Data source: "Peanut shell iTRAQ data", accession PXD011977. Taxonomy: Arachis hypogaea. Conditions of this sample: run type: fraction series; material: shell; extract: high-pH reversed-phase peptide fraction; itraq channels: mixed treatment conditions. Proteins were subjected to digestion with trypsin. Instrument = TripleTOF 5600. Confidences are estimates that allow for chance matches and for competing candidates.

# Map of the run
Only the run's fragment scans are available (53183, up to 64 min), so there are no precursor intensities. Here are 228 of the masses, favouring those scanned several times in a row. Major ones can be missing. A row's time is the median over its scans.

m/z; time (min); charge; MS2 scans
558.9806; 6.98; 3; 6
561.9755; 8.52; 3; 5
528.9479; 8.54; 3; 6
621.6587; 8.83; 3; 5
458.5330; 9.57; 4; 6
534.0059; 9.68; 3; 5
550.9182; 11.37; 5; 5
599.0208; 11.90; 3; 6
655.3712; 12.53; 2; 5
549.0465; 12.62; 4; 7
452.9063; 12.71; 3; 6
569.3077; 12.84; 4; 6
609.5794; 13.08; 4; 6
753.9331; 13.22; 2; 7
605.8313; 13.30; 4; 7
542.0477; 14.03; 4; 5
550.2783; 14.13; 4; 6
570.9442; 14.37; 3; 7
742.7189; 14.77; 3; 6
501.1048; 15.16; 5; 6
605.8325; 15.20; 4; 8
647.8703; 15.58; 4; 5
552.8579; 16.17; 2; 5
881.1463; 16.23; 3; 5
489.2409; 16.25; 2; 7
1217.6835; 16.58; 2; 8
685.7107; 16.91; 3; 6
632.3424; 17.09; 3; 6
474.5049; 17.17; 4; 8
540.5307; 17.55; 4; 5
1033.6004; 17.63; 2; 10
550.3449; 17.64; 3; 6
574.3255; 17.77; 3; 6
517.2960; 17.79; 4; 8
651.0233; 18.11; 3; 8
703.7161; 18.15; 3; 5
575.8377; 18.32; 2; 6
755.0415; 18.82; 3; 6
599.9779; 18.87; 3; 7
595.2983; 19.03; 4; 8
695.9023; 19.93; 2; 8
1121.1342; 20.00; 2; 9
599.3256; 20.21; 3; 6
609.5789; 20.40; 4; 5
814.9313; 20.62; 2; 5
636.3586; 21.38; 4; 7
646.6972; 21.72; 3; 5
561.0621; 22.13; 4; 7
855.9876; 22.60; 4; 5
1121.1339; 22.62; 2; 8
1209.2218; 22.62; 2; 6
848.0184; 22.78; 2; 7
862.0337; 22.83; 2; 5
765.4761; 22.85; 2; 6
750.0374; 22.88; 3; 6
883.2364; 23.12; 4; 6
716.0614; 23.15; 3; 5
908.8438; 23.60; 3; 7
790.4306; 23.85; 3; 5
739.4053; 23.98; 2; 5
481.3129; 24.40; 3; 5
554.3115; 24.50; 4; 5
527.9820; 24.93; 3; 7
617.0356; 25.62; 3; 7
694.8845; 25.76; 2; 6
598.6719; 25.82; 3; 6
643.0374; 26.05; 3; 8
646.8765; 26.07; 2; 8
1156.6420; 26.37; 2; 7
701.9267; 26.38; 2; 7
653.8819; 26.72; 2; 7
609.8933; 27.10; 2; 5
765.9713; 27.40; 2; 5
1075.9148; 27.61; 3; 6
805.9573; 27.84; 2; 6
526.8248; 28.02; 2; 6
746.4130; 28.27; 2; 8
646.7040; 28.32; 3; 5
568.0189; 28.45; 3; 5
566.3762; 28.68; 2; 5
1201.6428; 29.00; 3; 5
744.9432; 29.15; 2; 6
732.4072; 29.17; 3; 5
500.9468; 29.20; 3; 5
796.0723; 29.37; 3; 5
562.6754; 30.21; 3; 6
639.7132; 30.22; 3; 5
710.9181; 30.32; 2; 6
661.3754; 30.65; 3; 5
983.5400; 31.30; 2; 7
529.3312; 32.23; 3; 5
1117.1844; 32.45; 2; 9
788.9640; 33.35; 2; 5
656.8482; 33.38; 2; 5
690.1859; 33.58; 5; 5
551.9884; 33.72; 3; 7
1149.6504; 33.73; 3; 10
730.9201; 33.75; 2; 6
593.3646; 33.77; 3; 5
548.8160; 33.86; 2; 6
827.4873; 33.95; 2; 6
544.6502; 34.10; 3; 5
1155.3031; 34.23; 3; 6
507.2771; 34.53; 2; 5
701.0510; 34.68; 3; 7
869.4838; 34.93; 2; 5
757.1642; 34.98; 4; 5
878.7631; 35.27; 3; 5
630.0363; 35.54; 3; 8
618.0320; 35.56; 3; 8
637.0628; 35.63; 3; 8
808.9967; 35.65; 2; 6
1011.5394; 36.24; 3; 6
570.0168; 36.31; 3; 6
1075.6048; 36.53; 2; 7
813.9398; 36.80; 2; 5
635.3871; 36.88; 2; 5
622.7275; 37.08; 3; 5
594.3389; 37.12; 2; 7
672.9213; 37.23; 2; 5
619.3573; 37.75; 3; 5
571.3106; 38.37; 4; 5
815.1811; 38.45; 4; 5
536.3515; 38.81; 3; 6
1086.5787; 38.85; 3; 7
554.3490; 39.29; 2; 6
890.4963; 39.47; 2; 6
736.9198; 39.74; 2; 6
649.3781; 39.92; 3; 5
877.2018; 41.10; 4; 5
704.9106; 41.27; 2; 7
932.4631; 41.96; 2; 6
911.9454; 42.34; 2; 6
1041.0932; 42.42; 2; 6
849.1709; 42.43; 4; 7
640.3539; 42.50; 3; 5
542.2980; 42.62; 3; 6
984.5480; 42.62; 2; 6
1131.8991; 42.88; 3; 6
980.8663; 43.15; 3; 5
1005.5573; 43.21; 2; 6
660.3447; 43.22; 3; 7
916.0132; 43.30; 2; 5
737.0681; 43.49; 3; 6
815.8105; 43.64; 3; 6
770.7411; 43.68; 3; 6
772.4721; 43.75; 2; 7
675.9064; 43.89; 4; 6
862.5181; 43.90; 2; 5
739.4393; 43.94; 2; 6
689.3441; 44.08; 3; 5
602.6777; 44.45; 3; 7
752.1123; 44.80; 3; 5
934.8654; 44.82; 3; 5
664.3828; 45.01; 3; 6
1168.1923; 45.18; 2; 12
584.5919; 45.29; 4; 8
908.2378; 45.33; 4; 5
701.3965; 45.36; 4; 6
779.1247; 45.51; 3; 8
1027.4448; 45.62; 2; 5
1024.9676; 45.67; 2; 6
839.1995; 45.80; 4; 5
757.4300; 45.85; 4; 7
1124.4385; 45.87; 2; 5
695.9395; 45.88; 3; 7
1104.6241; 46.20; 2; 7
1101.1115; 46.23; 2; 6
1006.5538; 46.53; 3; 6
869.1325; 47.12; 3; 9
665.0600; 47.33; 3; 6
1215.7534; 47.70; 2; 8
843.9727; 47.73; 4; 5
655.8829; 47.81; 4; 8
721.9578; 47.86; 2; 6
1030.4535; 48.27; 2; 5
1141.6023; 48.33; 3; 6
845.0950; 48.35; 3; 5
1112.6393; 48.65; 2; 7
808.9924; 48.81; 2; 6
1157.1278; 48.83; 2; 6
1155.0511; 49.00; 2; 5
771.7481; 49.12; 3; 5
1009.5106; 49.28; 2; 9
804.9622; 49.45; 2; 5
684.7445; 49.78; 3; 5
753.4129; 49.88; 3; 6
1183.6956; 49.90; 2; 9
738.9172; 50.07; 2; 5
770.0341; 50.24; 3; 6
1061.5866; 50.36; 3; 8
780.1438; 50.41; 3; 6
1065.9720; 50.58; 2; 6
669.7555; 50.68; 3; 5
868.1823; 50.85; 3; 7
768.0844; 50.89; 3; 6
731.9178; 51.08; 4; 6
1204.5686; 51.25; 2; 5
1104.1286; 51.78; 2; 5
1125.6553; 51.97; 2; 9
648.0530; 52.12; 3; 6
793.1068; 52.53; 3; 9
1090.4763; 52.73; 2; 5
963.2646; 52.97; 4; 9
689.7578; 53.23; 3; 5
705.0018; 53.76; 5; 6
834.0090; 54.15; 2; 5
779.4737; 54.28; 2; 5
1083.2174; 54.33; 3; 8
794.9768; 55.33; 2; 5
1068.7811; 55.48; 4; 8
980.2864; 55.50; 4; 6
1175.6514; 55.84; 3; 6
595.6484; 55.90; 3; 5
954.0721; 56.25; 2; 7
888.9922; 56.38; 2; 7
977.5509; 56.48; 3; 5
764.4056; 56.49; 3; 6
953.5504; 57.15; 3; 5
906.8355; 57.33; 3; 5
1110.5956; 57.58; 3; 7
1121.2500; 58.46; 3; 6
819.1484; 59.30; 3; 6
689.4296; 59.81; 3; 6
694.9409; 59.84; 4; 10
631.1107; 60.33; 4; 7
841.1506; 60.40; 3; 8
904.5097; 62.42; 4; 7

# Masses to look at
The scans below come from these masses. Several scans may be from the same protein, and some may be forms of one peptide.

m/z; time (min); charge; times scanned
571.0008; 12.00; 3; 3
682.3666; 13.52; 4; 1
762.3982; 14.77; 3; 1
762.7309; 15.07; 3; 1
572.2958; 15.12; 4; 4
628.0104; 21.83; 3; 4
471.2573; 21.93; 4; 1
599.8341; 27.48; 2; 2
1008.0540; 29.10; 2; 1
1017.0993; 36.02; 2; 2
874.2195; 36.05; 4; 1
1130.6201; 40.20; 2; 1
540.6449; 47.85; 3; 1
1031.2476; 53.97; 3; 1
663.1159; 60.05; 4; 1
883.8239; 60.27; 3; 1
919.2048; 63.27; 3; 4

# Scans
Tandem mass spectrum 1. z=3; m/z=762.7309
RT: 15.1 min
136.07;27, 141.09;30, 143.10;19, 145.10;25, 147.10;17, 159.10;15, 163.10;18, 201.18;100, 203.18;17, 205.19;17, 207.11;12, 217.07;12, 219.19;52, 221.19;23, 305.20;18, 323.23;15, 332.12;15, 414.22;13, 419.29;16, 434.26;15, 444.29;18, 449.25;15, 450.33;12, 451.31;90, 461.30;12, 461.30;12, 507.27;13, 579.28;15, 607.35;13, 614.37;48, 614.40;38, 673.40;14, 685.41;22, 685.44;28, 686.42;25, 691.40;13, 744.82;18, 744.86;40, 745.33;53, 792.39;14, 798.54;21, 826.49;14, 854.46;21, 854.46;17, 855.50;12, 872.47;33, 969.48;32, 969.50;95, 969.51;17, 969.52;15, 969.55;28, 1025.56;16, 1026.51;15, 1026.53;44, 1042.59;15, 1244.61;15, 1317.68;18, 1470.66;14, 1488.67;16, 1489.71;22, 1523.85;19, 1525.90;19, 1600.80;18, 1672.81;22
Possible peptides: {"[iTRAQ8plex]-RYTEN[Deamidated]GMSEDLAYK[iTRAQ8plex]": "secure"}
Annotation: 451.31 -> y1, 579.28 -> b7^2, 607.35 -> b2-17, 614.37 -> y2, 685.41 -> y3, 854.46 -> b4, 969.50 -> b5, 1025.56 -> y6-17, 1026.51 -> b6, 1042.59 -> y6, 1317.68 -> y9, 1470.66 -> b10-18, 1488.67 -> b10

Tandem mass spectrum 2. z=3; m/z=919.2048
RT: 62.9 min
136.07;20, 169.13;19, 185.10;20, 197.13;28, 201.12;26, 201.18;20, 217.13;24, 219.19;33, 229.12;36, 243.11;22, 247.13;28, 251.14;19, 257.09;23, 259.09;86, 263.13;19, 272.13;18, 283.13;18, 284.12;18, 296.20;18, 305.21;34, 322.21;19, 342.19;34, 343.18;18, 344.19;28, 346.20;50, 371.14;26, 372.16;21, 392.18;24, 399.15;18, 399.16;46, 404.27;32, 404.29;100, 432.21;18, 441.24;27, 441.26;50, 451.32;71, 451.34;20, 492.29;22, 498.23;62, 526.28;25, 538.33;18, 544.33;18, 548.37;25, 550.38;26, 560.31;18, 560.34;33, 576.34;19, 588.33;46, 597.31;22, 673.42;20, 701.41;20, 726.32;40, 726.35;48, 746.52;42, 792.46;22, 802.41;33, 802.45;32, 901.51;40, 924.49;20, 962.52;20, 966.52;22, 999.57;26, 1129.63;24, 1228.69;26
Possible peptides: {"[iTRAQ8plex]-EGTVM[Oxidation]PIPDIRDK[iTRAQ8plex]MPK[iTRAQ8plex]": "outside chance", "[iTRAQ8plex]-EGTVMPIPDIRDK[iTRAQ8plex]M[Oxidation]PK[iTRAQ8plex]": "outside chance"}
Annotation, assuming the first: 305.21 -> cleaved tag, 451.32 -> y1, 548.37 -> y2

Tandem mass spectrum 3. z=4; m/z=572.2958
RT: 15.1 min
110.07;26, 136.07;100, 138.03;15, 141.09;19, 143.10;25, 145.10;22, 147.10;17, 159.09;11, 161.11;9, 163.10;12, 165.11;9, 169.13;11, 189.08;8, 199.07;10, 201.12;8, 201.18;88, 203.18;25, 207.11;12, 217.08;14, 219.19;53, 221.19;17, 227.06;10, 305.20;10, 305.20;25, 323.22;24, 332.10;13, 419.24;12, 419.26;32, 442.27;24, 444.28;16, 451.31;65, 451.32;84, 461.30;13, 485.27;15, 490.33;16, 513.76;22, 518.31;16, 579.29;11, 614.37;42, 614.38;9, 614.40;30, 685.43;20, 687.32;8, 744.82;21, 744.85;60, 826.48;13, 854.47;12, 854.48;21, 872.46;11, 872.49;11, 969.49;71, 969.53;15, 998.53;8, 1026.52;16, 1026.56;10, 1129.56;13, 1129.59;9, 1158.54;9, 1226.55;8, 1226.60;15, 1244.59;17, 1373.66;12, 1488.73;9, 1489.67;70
Same neutral mass as scan 1, in a different charge state and at about the same time. The peaks in common include that scan's b4, b5, b6, b7^2, y1, y2 and y3.
Possible peptides: {"[iTRAQ8plex]-RYTEN[Deamidated]GMSEDLAYK[iTRAQ8plex]": "secure"}
Annotation: 332.10 -> internal SED, 451.32 -> y1, 513.76 -> b6^2, 579.29 -> b7^2, 614.38 -> y2, 685.43 -> y3, 687.32 -> b9^2, 744.82 -> b10^2, 854.47 -> b4, 969.49 -> b5, 1026.52 -> b6, 1129.59 -> y7, 1226.60 -> b8-18, 1244.59 -> b8

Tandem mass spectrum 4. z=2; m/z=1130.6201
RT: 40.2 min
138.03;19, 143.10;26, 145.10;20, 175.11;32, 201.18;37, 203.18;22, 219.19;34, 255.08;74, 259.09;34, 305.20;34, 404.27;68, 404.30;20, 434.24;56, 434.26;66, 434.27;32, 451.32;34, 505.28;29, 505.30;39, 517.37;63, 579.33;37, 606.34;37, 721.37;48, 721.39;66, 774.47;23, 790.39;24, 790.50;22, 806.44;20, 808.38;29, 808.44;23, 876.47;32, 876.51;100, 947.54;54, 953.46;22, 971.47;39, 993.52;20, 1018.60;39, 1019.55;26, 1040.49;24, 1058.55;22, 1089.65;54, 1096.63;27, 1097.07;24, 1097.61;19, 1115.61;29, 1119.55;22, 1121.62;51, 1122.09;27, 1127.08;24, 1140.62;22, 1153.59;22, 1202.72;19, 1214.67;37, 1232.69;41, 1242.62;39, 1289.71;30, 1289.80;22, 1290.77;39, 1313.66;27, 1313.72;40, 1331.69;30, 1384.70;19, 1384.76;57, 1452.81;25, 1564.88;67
Possible peptides: {"[iTRAQ8plex]-EATDSYSIAAAPSLGSFLR": "secure"}
Annotation: 434.26 -> b1, 505.28 -> y4-17, 505.30 -> b2, 579.33 -> y5, 606.34 -> b3, 721.37 -> b4, 790.39 -> b5-18, 808.38 -> b5, 876.51 -> y8, 947.54 -> y9, 953.46 -> b6-18, 971.47 -> b6, 1040.49 -> b7-18, 1122.09 -> parent-17^2, 1153.59 -> b8-18, 1242.62 -> b9, 1289.71 -> y13, 1313.66 -> b10, 1384.70 -> b11, 1452.81 -> y14

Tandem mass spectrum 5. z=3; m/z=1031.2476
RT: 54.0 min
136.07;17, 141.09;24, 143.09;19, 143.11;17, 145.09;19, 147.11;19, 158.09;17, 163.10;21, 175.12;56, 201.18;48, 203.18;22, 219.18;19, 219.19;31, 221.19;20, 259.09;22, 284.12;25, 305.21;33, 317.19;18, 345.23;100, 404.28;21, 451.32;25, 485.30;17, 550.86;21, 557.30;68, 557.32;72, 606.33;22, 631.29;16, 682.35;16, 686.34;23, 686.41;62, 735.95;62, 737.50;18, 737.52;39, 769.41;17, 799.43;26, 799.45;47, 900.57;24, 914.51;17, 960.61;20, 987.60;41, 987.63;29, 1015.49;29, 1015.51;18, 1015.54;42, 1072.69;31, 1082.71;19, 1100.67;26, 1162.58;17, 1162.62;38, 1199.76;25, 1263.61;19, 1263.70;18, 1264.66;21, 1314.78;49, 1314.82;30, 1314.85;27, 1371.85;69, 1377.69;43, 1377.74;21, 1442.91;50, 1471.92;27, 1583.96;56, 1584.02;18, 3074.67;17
Possible peptides: {"[iTRAQ8plex]-K[iTRAQ8plex]YSLVDGVIMNTFTDLEPDAVR": "secure"}
Annotation: 158.09 -> y1-17, 175.12 -> y1, 345.23 -> y3, 485.30 -> b3-18^2, 550.86 -> b4^2, 557.30 -> y5, 686.34 -> y6, 686.41 -> b7^2, 735.95 -> b8^2, 737.52 -> b1, 799.43 -> y7, 900.57 -> b2, 987.60 -> b3, 1015.51 -> y9, 1162.58 -> y10, 1199.76 -> b5, 1263.61 -> y11, 1314.78 -> b6, 1583.96 -> b9

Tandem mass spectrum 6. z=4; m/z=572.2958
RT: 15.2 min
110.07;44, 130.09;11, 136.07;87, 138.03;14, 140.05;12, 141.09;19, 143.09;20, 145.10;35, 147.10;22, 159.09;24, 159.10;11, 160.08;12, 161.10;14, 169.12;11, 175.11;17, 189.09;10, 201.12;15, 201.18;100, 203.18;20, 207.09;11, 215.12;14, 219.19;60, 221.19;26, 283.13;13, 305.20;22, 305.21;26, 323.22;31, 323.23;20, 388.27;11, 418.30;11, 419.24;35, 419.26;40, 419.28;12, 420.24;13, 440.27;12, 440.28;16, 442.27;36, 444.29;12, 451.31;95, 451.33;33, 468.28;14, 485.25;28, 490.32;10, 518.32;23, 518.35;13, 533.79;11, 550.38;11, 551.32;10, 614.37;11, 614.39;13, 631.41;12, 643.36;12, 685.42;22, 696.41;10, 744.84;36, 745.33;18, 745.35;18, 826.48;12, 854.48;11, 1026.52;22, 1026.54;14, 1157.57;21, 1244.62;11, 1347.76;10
Same precursor as scan 3 and at about the same time. Recurring here: scan 3's b4, b6, y2 and y3.
Possible peptides: {"[iTRAQ8plex]-RYTEN[Deamidated]GMSEDLAYK[iTRAQ8plex]": "secure"}
Annotation: 451.31 -> y1, 485.25 -> b5^2, 614.37 -> y2, 685.42 -> y3, 744.84 -> b10^2, 854.48 -> b4, 1026.52 -> b6, 1157.57 -> b7

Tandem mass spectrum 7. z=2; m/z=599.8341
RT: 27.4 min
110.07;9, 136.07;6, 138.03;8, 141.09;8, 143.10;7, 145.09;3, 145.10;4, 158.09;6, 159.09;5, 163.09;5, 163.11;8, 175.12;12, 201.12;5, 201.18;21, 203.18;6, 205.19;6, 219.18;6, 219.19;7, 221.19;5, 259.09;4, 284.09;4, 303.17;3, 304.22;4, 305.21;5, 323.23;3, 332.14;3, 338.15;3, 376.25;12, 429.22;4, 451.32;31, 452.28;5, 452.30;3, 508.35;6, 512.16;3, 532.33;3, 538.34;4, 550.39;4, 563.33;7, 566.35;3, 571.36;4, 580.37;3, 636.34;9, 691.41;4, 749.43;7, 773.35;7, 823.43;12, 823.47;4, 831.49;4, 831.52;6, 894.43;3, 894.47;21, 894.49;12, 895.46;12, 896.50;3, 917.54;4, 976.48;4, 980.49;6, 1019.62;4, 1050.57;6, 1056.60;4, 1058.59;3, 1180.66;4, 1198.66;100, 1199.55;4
Possible peptides: {"[iTRAQ8plex]-AMELFAGR": "probable"}
Annotation: 563.33 -> y5, 636.34 -> b3, 749.43 -> b4, 823.43 -> y7, 896.50 -> b5

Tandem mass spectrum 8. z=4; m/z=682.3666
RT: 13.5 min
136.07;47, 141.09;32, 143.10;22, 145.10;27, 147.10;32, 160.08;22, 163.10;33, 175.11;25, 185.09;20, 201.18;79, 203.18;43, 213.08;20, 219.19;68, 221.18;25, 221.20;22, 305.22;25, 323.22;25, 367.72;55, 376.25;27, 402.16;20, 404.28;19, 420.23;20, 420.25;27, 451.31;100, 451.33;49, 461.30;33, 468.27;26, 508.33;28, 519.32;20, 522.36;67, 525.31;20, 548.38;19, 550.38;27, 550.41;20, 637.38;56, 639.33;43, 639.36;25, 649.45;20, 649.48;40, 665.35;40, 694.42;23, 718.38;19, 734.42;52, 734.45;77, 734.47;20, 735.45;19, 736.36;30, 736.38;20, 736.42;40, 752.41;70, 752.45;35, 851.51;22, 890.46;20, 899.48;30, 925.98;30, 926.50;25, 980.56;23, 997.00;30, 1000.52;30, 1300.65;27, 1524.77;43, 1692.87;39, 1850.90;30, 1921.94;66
Possible peptides: {"[iTRAQ8plex]-YGGGLVEGESRDPASAAAPDAK[iTRAQ8plex]": "secure"}
Annotation: 367.72 -> y4^2, 451.31 -> y1, 468.27 -> b1, 522.36 -> y2, 637.38 -> y3, 639.33 -> b4, 734.42 -> y4, 752.41 -> b5, 890.46 -> b15^2, 997.00 -> b18^2, 1300.65 -> y11-17, 1524.77 -> b12, 1692.87 -> b14, 1850.90 -> b16, 1921.94 -> b17

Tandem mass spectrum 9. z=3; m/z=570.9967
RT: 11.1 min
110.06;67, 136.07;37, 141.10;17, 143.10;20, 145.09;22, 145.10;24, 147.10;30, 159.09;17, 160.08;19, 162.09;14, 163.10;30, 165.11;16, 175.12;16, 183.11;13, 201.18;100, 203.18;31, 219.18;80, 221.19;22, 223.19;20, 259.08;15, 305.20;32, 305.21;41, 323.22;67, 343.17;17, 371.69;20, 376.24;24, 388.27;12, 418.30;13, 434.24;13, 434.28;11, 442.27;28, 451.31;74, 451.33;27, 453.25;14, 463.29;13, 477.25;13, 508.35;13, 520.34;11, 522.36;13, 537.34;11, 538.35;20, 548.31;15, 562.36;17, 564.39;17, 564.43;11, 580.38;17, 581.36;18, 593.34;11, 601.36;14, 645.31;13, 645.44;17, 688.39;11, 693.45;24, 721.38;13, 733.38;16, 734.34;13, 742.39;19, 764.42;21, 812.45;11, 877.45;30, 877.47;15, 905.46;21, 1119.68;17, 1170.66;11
Possible peptides: {"[iTRAQ8plex]-HQDGYIEIK[iTRAQ8plex]": "uncertain"}
Annotation: 371.69 -> b4^2, 434.28 -> y1-17, 442.27 -> b1, 451.33 -> y1, 564.39 -> y2, 693.45 -> y3, 742.39 -> b4, 877.45 -> a5, 905.46 -> b5

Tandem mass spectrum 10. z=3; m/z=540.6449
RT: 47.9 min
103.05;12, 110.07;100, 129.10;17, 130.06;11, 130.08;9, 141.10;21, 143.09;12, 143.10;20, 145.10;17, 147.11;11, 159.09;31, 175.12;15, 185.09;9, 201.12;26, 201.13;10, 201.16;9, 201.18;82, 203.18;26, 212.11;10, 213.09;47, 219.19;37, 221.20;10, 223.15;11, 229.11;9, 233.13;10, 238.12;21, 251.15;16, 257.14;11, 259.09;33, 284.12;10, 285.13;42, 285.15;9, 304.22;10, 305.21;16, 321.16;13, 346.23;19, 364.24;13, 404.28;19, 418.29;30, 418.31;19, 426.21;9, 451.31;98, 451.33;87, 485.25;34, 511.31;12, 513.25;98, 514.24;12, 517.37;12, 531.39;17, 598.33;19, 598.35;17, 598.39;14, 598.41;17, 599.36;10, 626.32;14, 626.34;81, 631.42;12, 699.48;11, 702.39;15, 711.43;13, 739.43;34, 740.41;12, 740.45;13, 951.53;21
Possible peptides: {"DLFHLLPDAFK[iTRAQ8plex]": "secure"}
Annotation: 201.13 -> a2, 305.21 -> cleaved tag, 364.24 -> internal HLL, 451.31 -> y1, 485.25 -> a4, 511.31 -> internal LFHL, 513.25 -> b4, 598.39 -> y2, 626.34 -> b5, 711.43 -> a6, 739.43 -> b6

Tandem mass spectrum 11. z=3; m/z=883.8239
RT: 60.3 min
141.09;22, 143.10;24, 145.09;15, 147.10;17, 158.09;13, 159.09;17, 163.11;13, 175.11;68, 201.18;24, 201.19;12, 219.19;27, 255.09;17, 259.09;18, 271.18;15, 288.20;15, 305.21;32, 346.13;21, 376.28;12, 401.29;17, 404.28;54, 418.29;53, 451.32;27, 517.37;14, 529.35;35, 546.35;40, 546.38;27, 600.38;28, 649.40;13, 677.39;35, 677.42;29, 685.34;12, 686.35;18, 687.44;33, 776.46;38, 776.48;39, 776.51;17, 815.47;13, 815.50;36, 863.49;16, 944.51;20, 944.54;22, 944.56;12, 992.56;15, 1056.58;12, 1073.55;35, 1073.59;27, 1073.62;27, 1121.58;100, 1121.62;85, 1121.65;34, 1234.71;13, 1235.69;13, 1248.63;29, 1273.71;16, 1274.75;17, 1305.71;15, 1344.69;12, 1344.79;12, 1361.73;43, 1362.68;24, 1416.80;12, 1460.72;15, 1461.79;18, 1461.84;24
Possible peptides: {"[iTRAQ8plex]-IQMVSEEIAASLEEQSAGALLR": "secure"}
Annotation: 271.18 -> y2-17, 288.20 -> y2, 401.29 -> y3, 418.29 -> b1, 546.35 -> b2, 600.38 -> y6, 649.40 -> a3, 677.39 -> b3, 776.46 -> b4, 815.47 -> y8, 863.49 -> b5, 944.51 -> y9, 1073.55 -> y10, 1121.58 -> b7, 1305.71 -> b9, 1344.69 -> y13

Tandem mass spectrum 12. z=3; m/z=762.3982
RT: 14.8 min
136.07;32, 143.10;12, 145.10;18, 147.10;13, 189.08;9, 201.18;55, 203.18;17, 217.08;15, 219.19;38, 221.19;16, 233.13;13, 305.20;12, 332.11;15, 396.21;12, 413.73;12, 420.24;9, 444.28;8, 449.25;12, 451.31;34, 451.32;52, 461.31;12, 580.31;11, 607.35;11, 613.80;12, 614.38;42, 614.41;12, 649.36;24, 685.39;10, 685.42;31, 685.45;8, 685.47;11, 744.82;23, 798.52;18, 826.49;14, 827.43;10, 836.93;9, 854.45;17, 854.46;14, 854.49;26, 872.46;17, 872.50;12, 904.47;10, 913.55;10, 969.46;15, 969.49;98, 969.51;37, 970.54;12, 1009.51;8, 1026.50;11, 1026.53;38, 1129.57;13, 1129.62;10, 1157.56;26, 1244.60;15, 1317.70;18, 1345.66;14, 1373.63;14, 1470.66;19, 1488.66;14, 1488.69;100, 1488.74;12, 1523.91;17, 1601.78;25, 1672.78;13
Against scan 3, the neutral mass is about 0.98 Da lighter. The peaks in common include scan 3's b4, y1, y2 and y3.
Possible peptides: {"[iTRAQ8plex]-RYTENGMSEDLAYK[iTRAQ8plex]": "probable"}
Annotation: 451.32 -> y1, 461.31 -> b1, 607.35 -> b2-17, 613.80 -> b8-17^2, 614.38 -> y2, 685.42 -> y3, 854.46 -> b4, 1129.62 -> y7, 1470.66 -> b10-17

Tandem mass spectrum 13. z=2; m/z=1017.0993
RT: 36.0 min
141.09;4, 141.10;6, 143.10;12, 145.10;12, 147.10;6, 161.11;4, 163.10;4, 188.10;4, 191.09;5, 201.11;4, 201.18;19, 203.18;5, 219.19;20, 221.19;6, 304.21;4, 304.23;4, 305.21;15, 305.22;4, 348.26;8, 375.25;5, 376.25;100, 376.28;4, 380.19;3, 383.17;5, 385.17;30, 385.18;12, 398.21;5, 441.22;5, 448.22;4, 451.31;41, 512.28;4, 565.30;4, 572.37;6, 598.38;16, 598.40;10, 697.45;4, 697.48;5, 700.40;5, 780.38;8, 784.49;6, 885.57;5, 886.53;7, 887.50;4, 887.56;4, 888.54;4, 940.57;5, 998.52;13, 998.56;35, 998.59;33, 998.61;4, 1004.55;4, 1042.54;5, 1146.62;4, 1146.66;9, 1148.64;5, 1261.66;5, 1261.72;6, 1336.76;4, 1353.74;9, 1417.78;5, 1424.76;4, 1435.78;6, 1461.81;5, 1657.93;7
Possible peptides: {"[iTRAQ8plex]-APVSLDFNTSVFK[iTRAQ8plex]": "secure"}
Annotation: 348.26 -> a1, 376.25 -> b1, 451.31 -> y1, 572.37 -> b3, 598.38 -> y2, 697.45 -> y3, 784.49 -> y4, 887.50 -> b6, 1146.66 -> y7, 1148.64 -> b8, 1261.66 -> y8, 1417.78 -> b11-18, 1435.78 -> b11, 1461.81 -> y10, 1657.93 -> y12

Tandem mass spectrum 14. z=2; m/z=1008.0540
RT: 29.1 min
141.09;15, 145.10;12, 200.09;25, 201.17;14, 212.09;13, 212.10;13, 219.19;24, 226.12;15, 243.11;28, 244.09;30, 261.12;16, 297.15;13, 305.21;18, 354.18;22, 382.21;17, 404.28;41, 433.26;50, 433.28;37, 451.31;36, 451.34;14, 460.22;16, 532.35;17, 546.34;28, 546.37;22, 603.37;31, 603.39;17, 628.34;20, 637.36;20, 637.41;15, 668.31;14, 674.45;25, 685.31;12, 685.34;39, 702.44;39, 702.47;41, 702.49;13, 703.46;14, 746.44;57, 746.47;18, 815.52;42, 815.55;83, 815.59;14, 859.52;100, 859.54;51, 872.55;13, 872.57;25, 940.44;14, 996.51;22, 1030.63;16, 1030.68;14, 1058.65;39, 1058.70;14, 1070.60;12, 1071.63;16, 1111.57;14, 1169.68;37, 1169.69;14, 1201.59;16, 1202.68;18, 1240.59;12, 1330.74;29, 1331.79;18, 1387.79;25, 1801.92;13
Possible peptides: {"[iTRAQ8plex]-QIGVIGWGSQGPAQAQN": "secure"}
Annotation: 243.11 -> y2-18, 261.12 -> y2, 354.18 -> internal QGPA, 433.28 -> b1, 460.22 -> y4, 603.37 -> b3, 668.31 -> y7-17, 674.45 -> a4, 685.31 -> y7, 702.44 -> b4, 815.52 -> b5, 872.55 -> b6, 1058.65 -> b7, 1202.68 -> b9, 1330.74 -> b10, 1387.79 -> b11

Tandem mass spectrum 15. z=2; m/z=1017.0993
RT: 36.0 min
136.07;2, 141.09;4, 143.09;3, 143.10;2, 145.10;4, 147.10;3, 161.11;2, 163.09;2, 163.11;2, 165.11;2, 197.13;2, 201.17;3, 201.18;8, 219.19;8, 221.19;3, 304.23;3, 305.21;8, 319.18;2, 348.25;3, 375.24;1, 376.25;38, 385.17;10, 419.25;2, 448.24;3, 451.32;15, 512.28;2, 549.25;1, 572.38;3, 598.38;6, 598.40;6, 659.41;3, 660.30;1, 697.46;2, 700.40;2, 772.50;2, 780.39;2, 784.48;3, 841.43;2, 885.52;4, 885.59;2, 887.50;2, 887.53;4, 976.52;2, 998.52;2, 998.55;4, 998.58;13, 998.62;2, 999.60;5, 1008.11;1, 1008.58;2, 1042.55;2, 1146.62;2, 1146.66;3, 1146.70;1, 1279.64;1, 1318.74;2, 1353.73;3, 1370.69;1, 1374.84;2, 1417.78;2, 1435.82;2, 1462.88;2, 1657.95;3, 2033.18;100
Same precursor as scan 13 and at about the same time. Recurring here: scan 13's b1, b3, b6, y1, y3, y4, y7 and y12.
Possible peptides: {"[iTRAQ8plex]-APVSLDFNTSVFK[iTRAQ8plex]": "secure"}
Annotation: 348.25 -> a1, 376.25 -> b1, 451.32 -> y1, 512.28 -> internal PVSLD, 572.38 -> b3, 598.40 -> y2, 659.41 -> b4, 697.46 -> y3, 772.50 -> b5, 784.48 -> y4, 885.52 -> y5, 887.50 -> b6, 999.60 -> y6, 1008.58 -> parent-17^2, 1146.66 -> y7, 1417.78 -> b11-18, 1657.95 -> y12, 2033.18 -> parent

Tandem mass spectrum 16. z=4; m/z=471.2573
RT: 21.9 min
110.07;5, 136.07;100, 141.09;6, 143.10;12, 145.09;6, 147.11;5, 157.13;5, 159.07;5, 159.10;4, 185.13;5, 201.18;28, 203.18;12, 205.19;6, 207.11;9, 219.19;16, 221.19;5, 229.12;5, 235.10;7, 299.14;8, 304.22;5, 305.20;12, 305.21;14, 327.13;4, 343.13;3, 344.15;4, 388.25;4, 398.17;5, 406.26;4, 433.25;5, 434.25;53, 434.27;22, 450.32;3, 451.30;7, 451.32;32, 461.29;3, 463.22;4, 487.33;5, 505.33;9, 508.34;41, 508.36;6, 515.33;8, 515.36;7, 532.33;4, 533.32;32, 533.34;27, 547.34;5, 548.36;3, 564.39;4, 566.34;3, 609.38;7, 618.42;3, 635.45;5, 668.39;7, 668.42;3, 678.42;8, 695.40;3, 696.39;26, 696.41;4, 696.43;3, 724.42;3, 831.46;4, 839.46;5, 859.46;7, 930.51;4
Possible peptides: {"[iTRAQ8plex]-EVYYALDDTGK[iTRAQ8plex]": "secure"}
Annotation: 305.20 -> y3^2, 398.17 -> internal YYA, 406.26 -> a1, 434.25 -> b1, 451.32 -> y1, 463.22 -> internal YALD, 505.33 -> a2, 508.34 -> y2, 533.32 -> b2, 609.38 -> y3, 668.39 -> a3, 696.39 -> b3, 724.42 -> y4, 831.46 -> a4, 839.46 -> y5, 859.46 -> b4

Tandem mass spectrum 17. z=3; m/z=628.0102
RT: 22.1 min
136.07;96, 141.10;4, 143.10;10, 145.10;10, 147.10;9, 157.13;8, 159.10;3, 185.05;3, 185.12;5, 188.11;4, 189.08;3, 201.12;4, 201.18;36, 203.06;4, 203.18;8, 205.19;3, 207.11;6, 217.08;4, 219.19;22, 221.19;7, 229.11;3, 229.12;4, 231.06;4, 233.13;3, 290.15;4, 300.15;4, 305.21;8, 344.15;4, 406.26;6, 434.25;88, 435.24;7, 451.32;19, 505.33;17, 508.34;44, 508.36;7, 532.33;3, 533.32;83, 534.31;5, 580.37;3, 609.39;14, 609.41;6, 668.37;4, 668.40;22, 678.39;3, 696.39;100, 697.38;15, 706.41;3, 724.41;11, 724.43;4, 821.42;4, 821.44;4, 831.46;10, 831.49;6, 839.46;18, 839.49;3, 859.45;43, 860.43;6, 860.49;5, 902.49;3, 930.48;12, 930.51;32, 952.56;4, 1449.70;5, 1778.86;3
Same neutral mass as scan 16, at another charge and at about the same time. Shared peaks include that scan's b2, b3, b4, y1, y2, y3, y4 and y5.
Possible peptides: {"[iTRAQ8plex]-EVYYALDDTGK[iTRAQ8plex]": "secure"}
Annotation: 300.15 -> internal ALD, 406.26 -> a1, 434.25 -> b1, 451.32 -> y1, 505.33 -> a2, 508.34 -> y2, 533.32 -> b2, 609.39 -> y3, 668.40 -> a3, 678.39 -> b3-18, 696.39 -> b3, 706.41 -> y4-18, 724.41 -> y4, 821.42 -> y5-18, 831.46 -> a4, 839.46 -> y5, 859.45 -> b4, 902.49 -> a5, 930.48 -> b5

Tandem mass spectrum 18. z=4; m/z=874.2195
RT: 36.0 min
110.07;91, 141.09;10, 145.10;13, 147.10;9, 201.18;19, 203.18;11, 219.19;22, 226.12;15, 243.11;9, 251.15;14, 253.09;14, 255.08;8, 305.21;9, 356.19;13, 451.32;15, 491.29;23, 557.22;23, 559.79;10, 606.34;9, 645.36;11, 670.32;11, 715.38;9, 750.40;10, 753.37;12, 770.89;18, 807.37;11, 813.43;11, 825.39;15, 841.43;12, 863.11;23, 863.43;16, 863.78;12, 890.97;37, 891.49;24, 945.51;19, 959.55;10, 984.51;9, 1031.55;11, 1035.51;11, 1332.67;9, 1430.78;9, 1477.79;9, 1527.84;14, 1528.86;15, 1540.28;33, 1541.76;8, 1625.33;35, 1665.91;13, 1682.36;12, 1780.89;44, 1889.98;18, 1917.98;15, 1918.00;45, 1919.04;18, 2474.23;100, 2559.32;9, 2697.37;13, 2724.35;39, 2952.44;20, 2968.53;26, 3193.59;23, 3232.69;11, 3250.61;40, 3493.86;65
Possible peptides: {"[iTRAQ8plex]-WMQPDRPTLVHDHPQDTDLHLNQLGLL": "secure"}
Annotation: 491.29 -> b1, 557.22 -> internal PQDTD, 559.79 -> b6^2, 715.38 -> b9^2, 750.40 -> b3, 753.37 -> b16^3, 825.39 -> b18^3, 863.11 -> b19^3, 890.97 -> b12^2, 984.51 -> b22^3, 1528.86 -> b10, 1540.28 -> b23^2, 1625.33 -> b25^2, 1665.91 -> b11, 1780.89 -> b12, 1917.98 -> b13, 2474.23 -> b18, 2724.35 -> b20

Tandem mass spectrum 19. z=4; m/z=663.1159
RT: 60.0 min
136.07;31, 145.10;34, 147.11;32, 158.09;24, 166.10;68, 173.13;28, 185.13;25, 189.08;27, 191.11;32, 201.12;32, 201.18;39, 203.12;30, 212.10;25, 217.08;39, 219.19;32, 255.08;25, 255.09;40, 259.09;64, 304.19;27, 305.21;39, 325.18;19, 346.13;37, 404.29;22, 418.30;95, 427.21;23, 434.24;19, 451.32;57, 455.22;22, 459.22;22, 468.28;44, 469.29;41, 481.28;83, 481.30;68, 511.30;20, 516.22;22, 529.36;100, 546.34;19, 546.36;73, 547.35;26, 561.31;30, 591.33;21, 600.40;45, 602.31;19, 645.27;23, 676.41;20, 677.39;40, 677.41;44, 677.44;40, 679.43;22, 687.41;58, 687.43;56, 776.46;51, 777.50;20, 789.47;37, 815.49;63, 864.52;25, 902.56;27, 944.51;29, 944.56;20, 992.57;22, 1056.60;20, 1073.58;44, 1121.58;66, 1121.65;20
Same neutral mass as scan 11, in a different charge state and at about the same time. The peaks in common include scan 11's b1, b3, b4, b7 and y9.
Possible peptides: {"[iTRAQ8plex]-IQMVSEEIAASLEEQSAGALLR": "probable"}
Annotation: 158.09 -> y1-17, 305.21 -> cleaved tag, 418.30 -> b1, 529.36 -> y5, 546.36 -> b2, 677.39 -> b3, 687.41 -> y7, 776.46 -> b4, 944.51 -> y9, 1073.58 -> y10, 1121.58 -> b7

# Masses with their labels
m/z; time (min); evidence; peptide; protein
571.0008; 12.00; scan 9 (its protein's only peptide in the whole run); [iTRAQ8plex]-HQDGYIEIK[iTRAQ8plex] (uncertain); Acyl-activating enzyme 2 (A0A445EU39), if the peptide is right (rests on one peptide)
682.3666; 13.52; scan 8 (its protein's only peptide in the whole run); [iTRAQ8plex]-YGGGLVEGESRDPASAAAPDAK[iTRAQ8plex]; C3H1-type domain-containing protein (A0A444WVS8) (rests on one peptide)
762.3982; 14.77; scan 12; [iTRAQ8plex]-RYTENGMSEDLAYK[iTRAQ8plex]; a variant or close relative of Ketol-acid reductoisomerase, chloroplastic (A0A445BXM8)
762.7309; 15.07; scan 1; [iTRAQ8plex]-RYTEN[Deamidated]GMSEDLAYK[iTRAQ8plex]; a variant or close relative of Ketol-acid reductoisomerase, chloroplastic (A0A445BXM8)
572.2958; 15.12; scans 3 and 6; [iTRAQ8plex]-RYTEN[Deamidated]GMSEDLAYK[iTRAQ8plex]; a variant or close relative of Ketol-acid reductoisomerase, chloroplastic (A0A445BXM8)
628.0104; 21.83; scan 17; [iTRAQ8plex]-EVYYALDDTGK[iTRAQ8plex]; Ketol-acid reductoisomerase, chloroplastic (A0A445BXM8)
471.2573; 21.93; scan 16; [iTRAQ8plex]-EVYYALDDTGK[iTRAQ8plex]; Ketol-acid reductoisomerase, chloroplastic (A0A445BXM8)
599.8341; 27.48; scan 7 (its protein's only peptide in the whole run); [iTRAQ8plex]-AMELFAGR; Uncharacterized protein (A0A444ZTV1) (rests on one peptide)
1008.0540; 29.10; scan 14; [iTRAQ8plex]-QIGVIGWGSQGPAQAQN; Ketol-acid reductoisomerase, chloroplastic (A0A445BXM8)
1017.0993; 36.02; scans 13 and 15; [iTRAQ8plex]-APVSLDFNTSVFK[iTRAQ8plex]; Ketol-acid reductoisomerase, chloroplastic (A0A445BXM8)
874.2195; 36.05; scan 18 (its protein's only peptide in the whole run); [iTRAQ8plex]-WMQPDRPTLVHDHPQDTDLHLNQLGLL; Fungal lipase-type domain-containing protein (A0A444YGN1) (rests on one peptide)
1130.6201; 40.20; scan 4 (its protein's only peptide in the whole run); [iTRAQ8plex]-EATDSYSIAAAPSLGSFLR; Amino acid transporter transmembrane domain-containing protein (A0A445CM26) (rests on one peptide)
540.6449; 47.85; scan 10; DLFHLLPDAFK[iTRAQ8plex]; Ketol-acid reductoisomerase, chloroplastic (A0A445BXM8)
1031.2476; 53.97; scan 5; [iTRAQ8plex]-K[iTRAQ8plex]YSLVDGVIMNTFTDLEPDAVR; Glycosyltransferase (A0A445ADB1)
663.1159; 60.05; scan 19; [iTRAQ8plex]-IQMVSEEIAASLEEQSAGALLR; Conserved oligomeric Golgi complex subunit 7 (A0A445A727)
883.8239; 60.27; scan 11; [iTRAQ8plex]-IQMVSEEIAASLEEQSAGALLR; Conserved oligomeric Golgi complex subunit 7 (A0A445A727)
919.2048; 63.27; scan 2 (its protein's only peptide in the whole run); [iTRAQ8plex]-EGTVM[Oxidation]PIPDIRDK[iTRAQ8plex]MPK[iTRAQ8plex] (only a guess); BURP domain-containing protein (A0A445D7Z0), if the peptide is right (rests on one peptide)

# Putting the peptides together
- Scans 1, 3, 6, 10, 12, 13, 14, 15, 16 and 17: 5 peptides of Ketol-acid reductoisomerase, chloroplastic (Ahy_A08g039902, A0A445BXM8) or of its close relatives.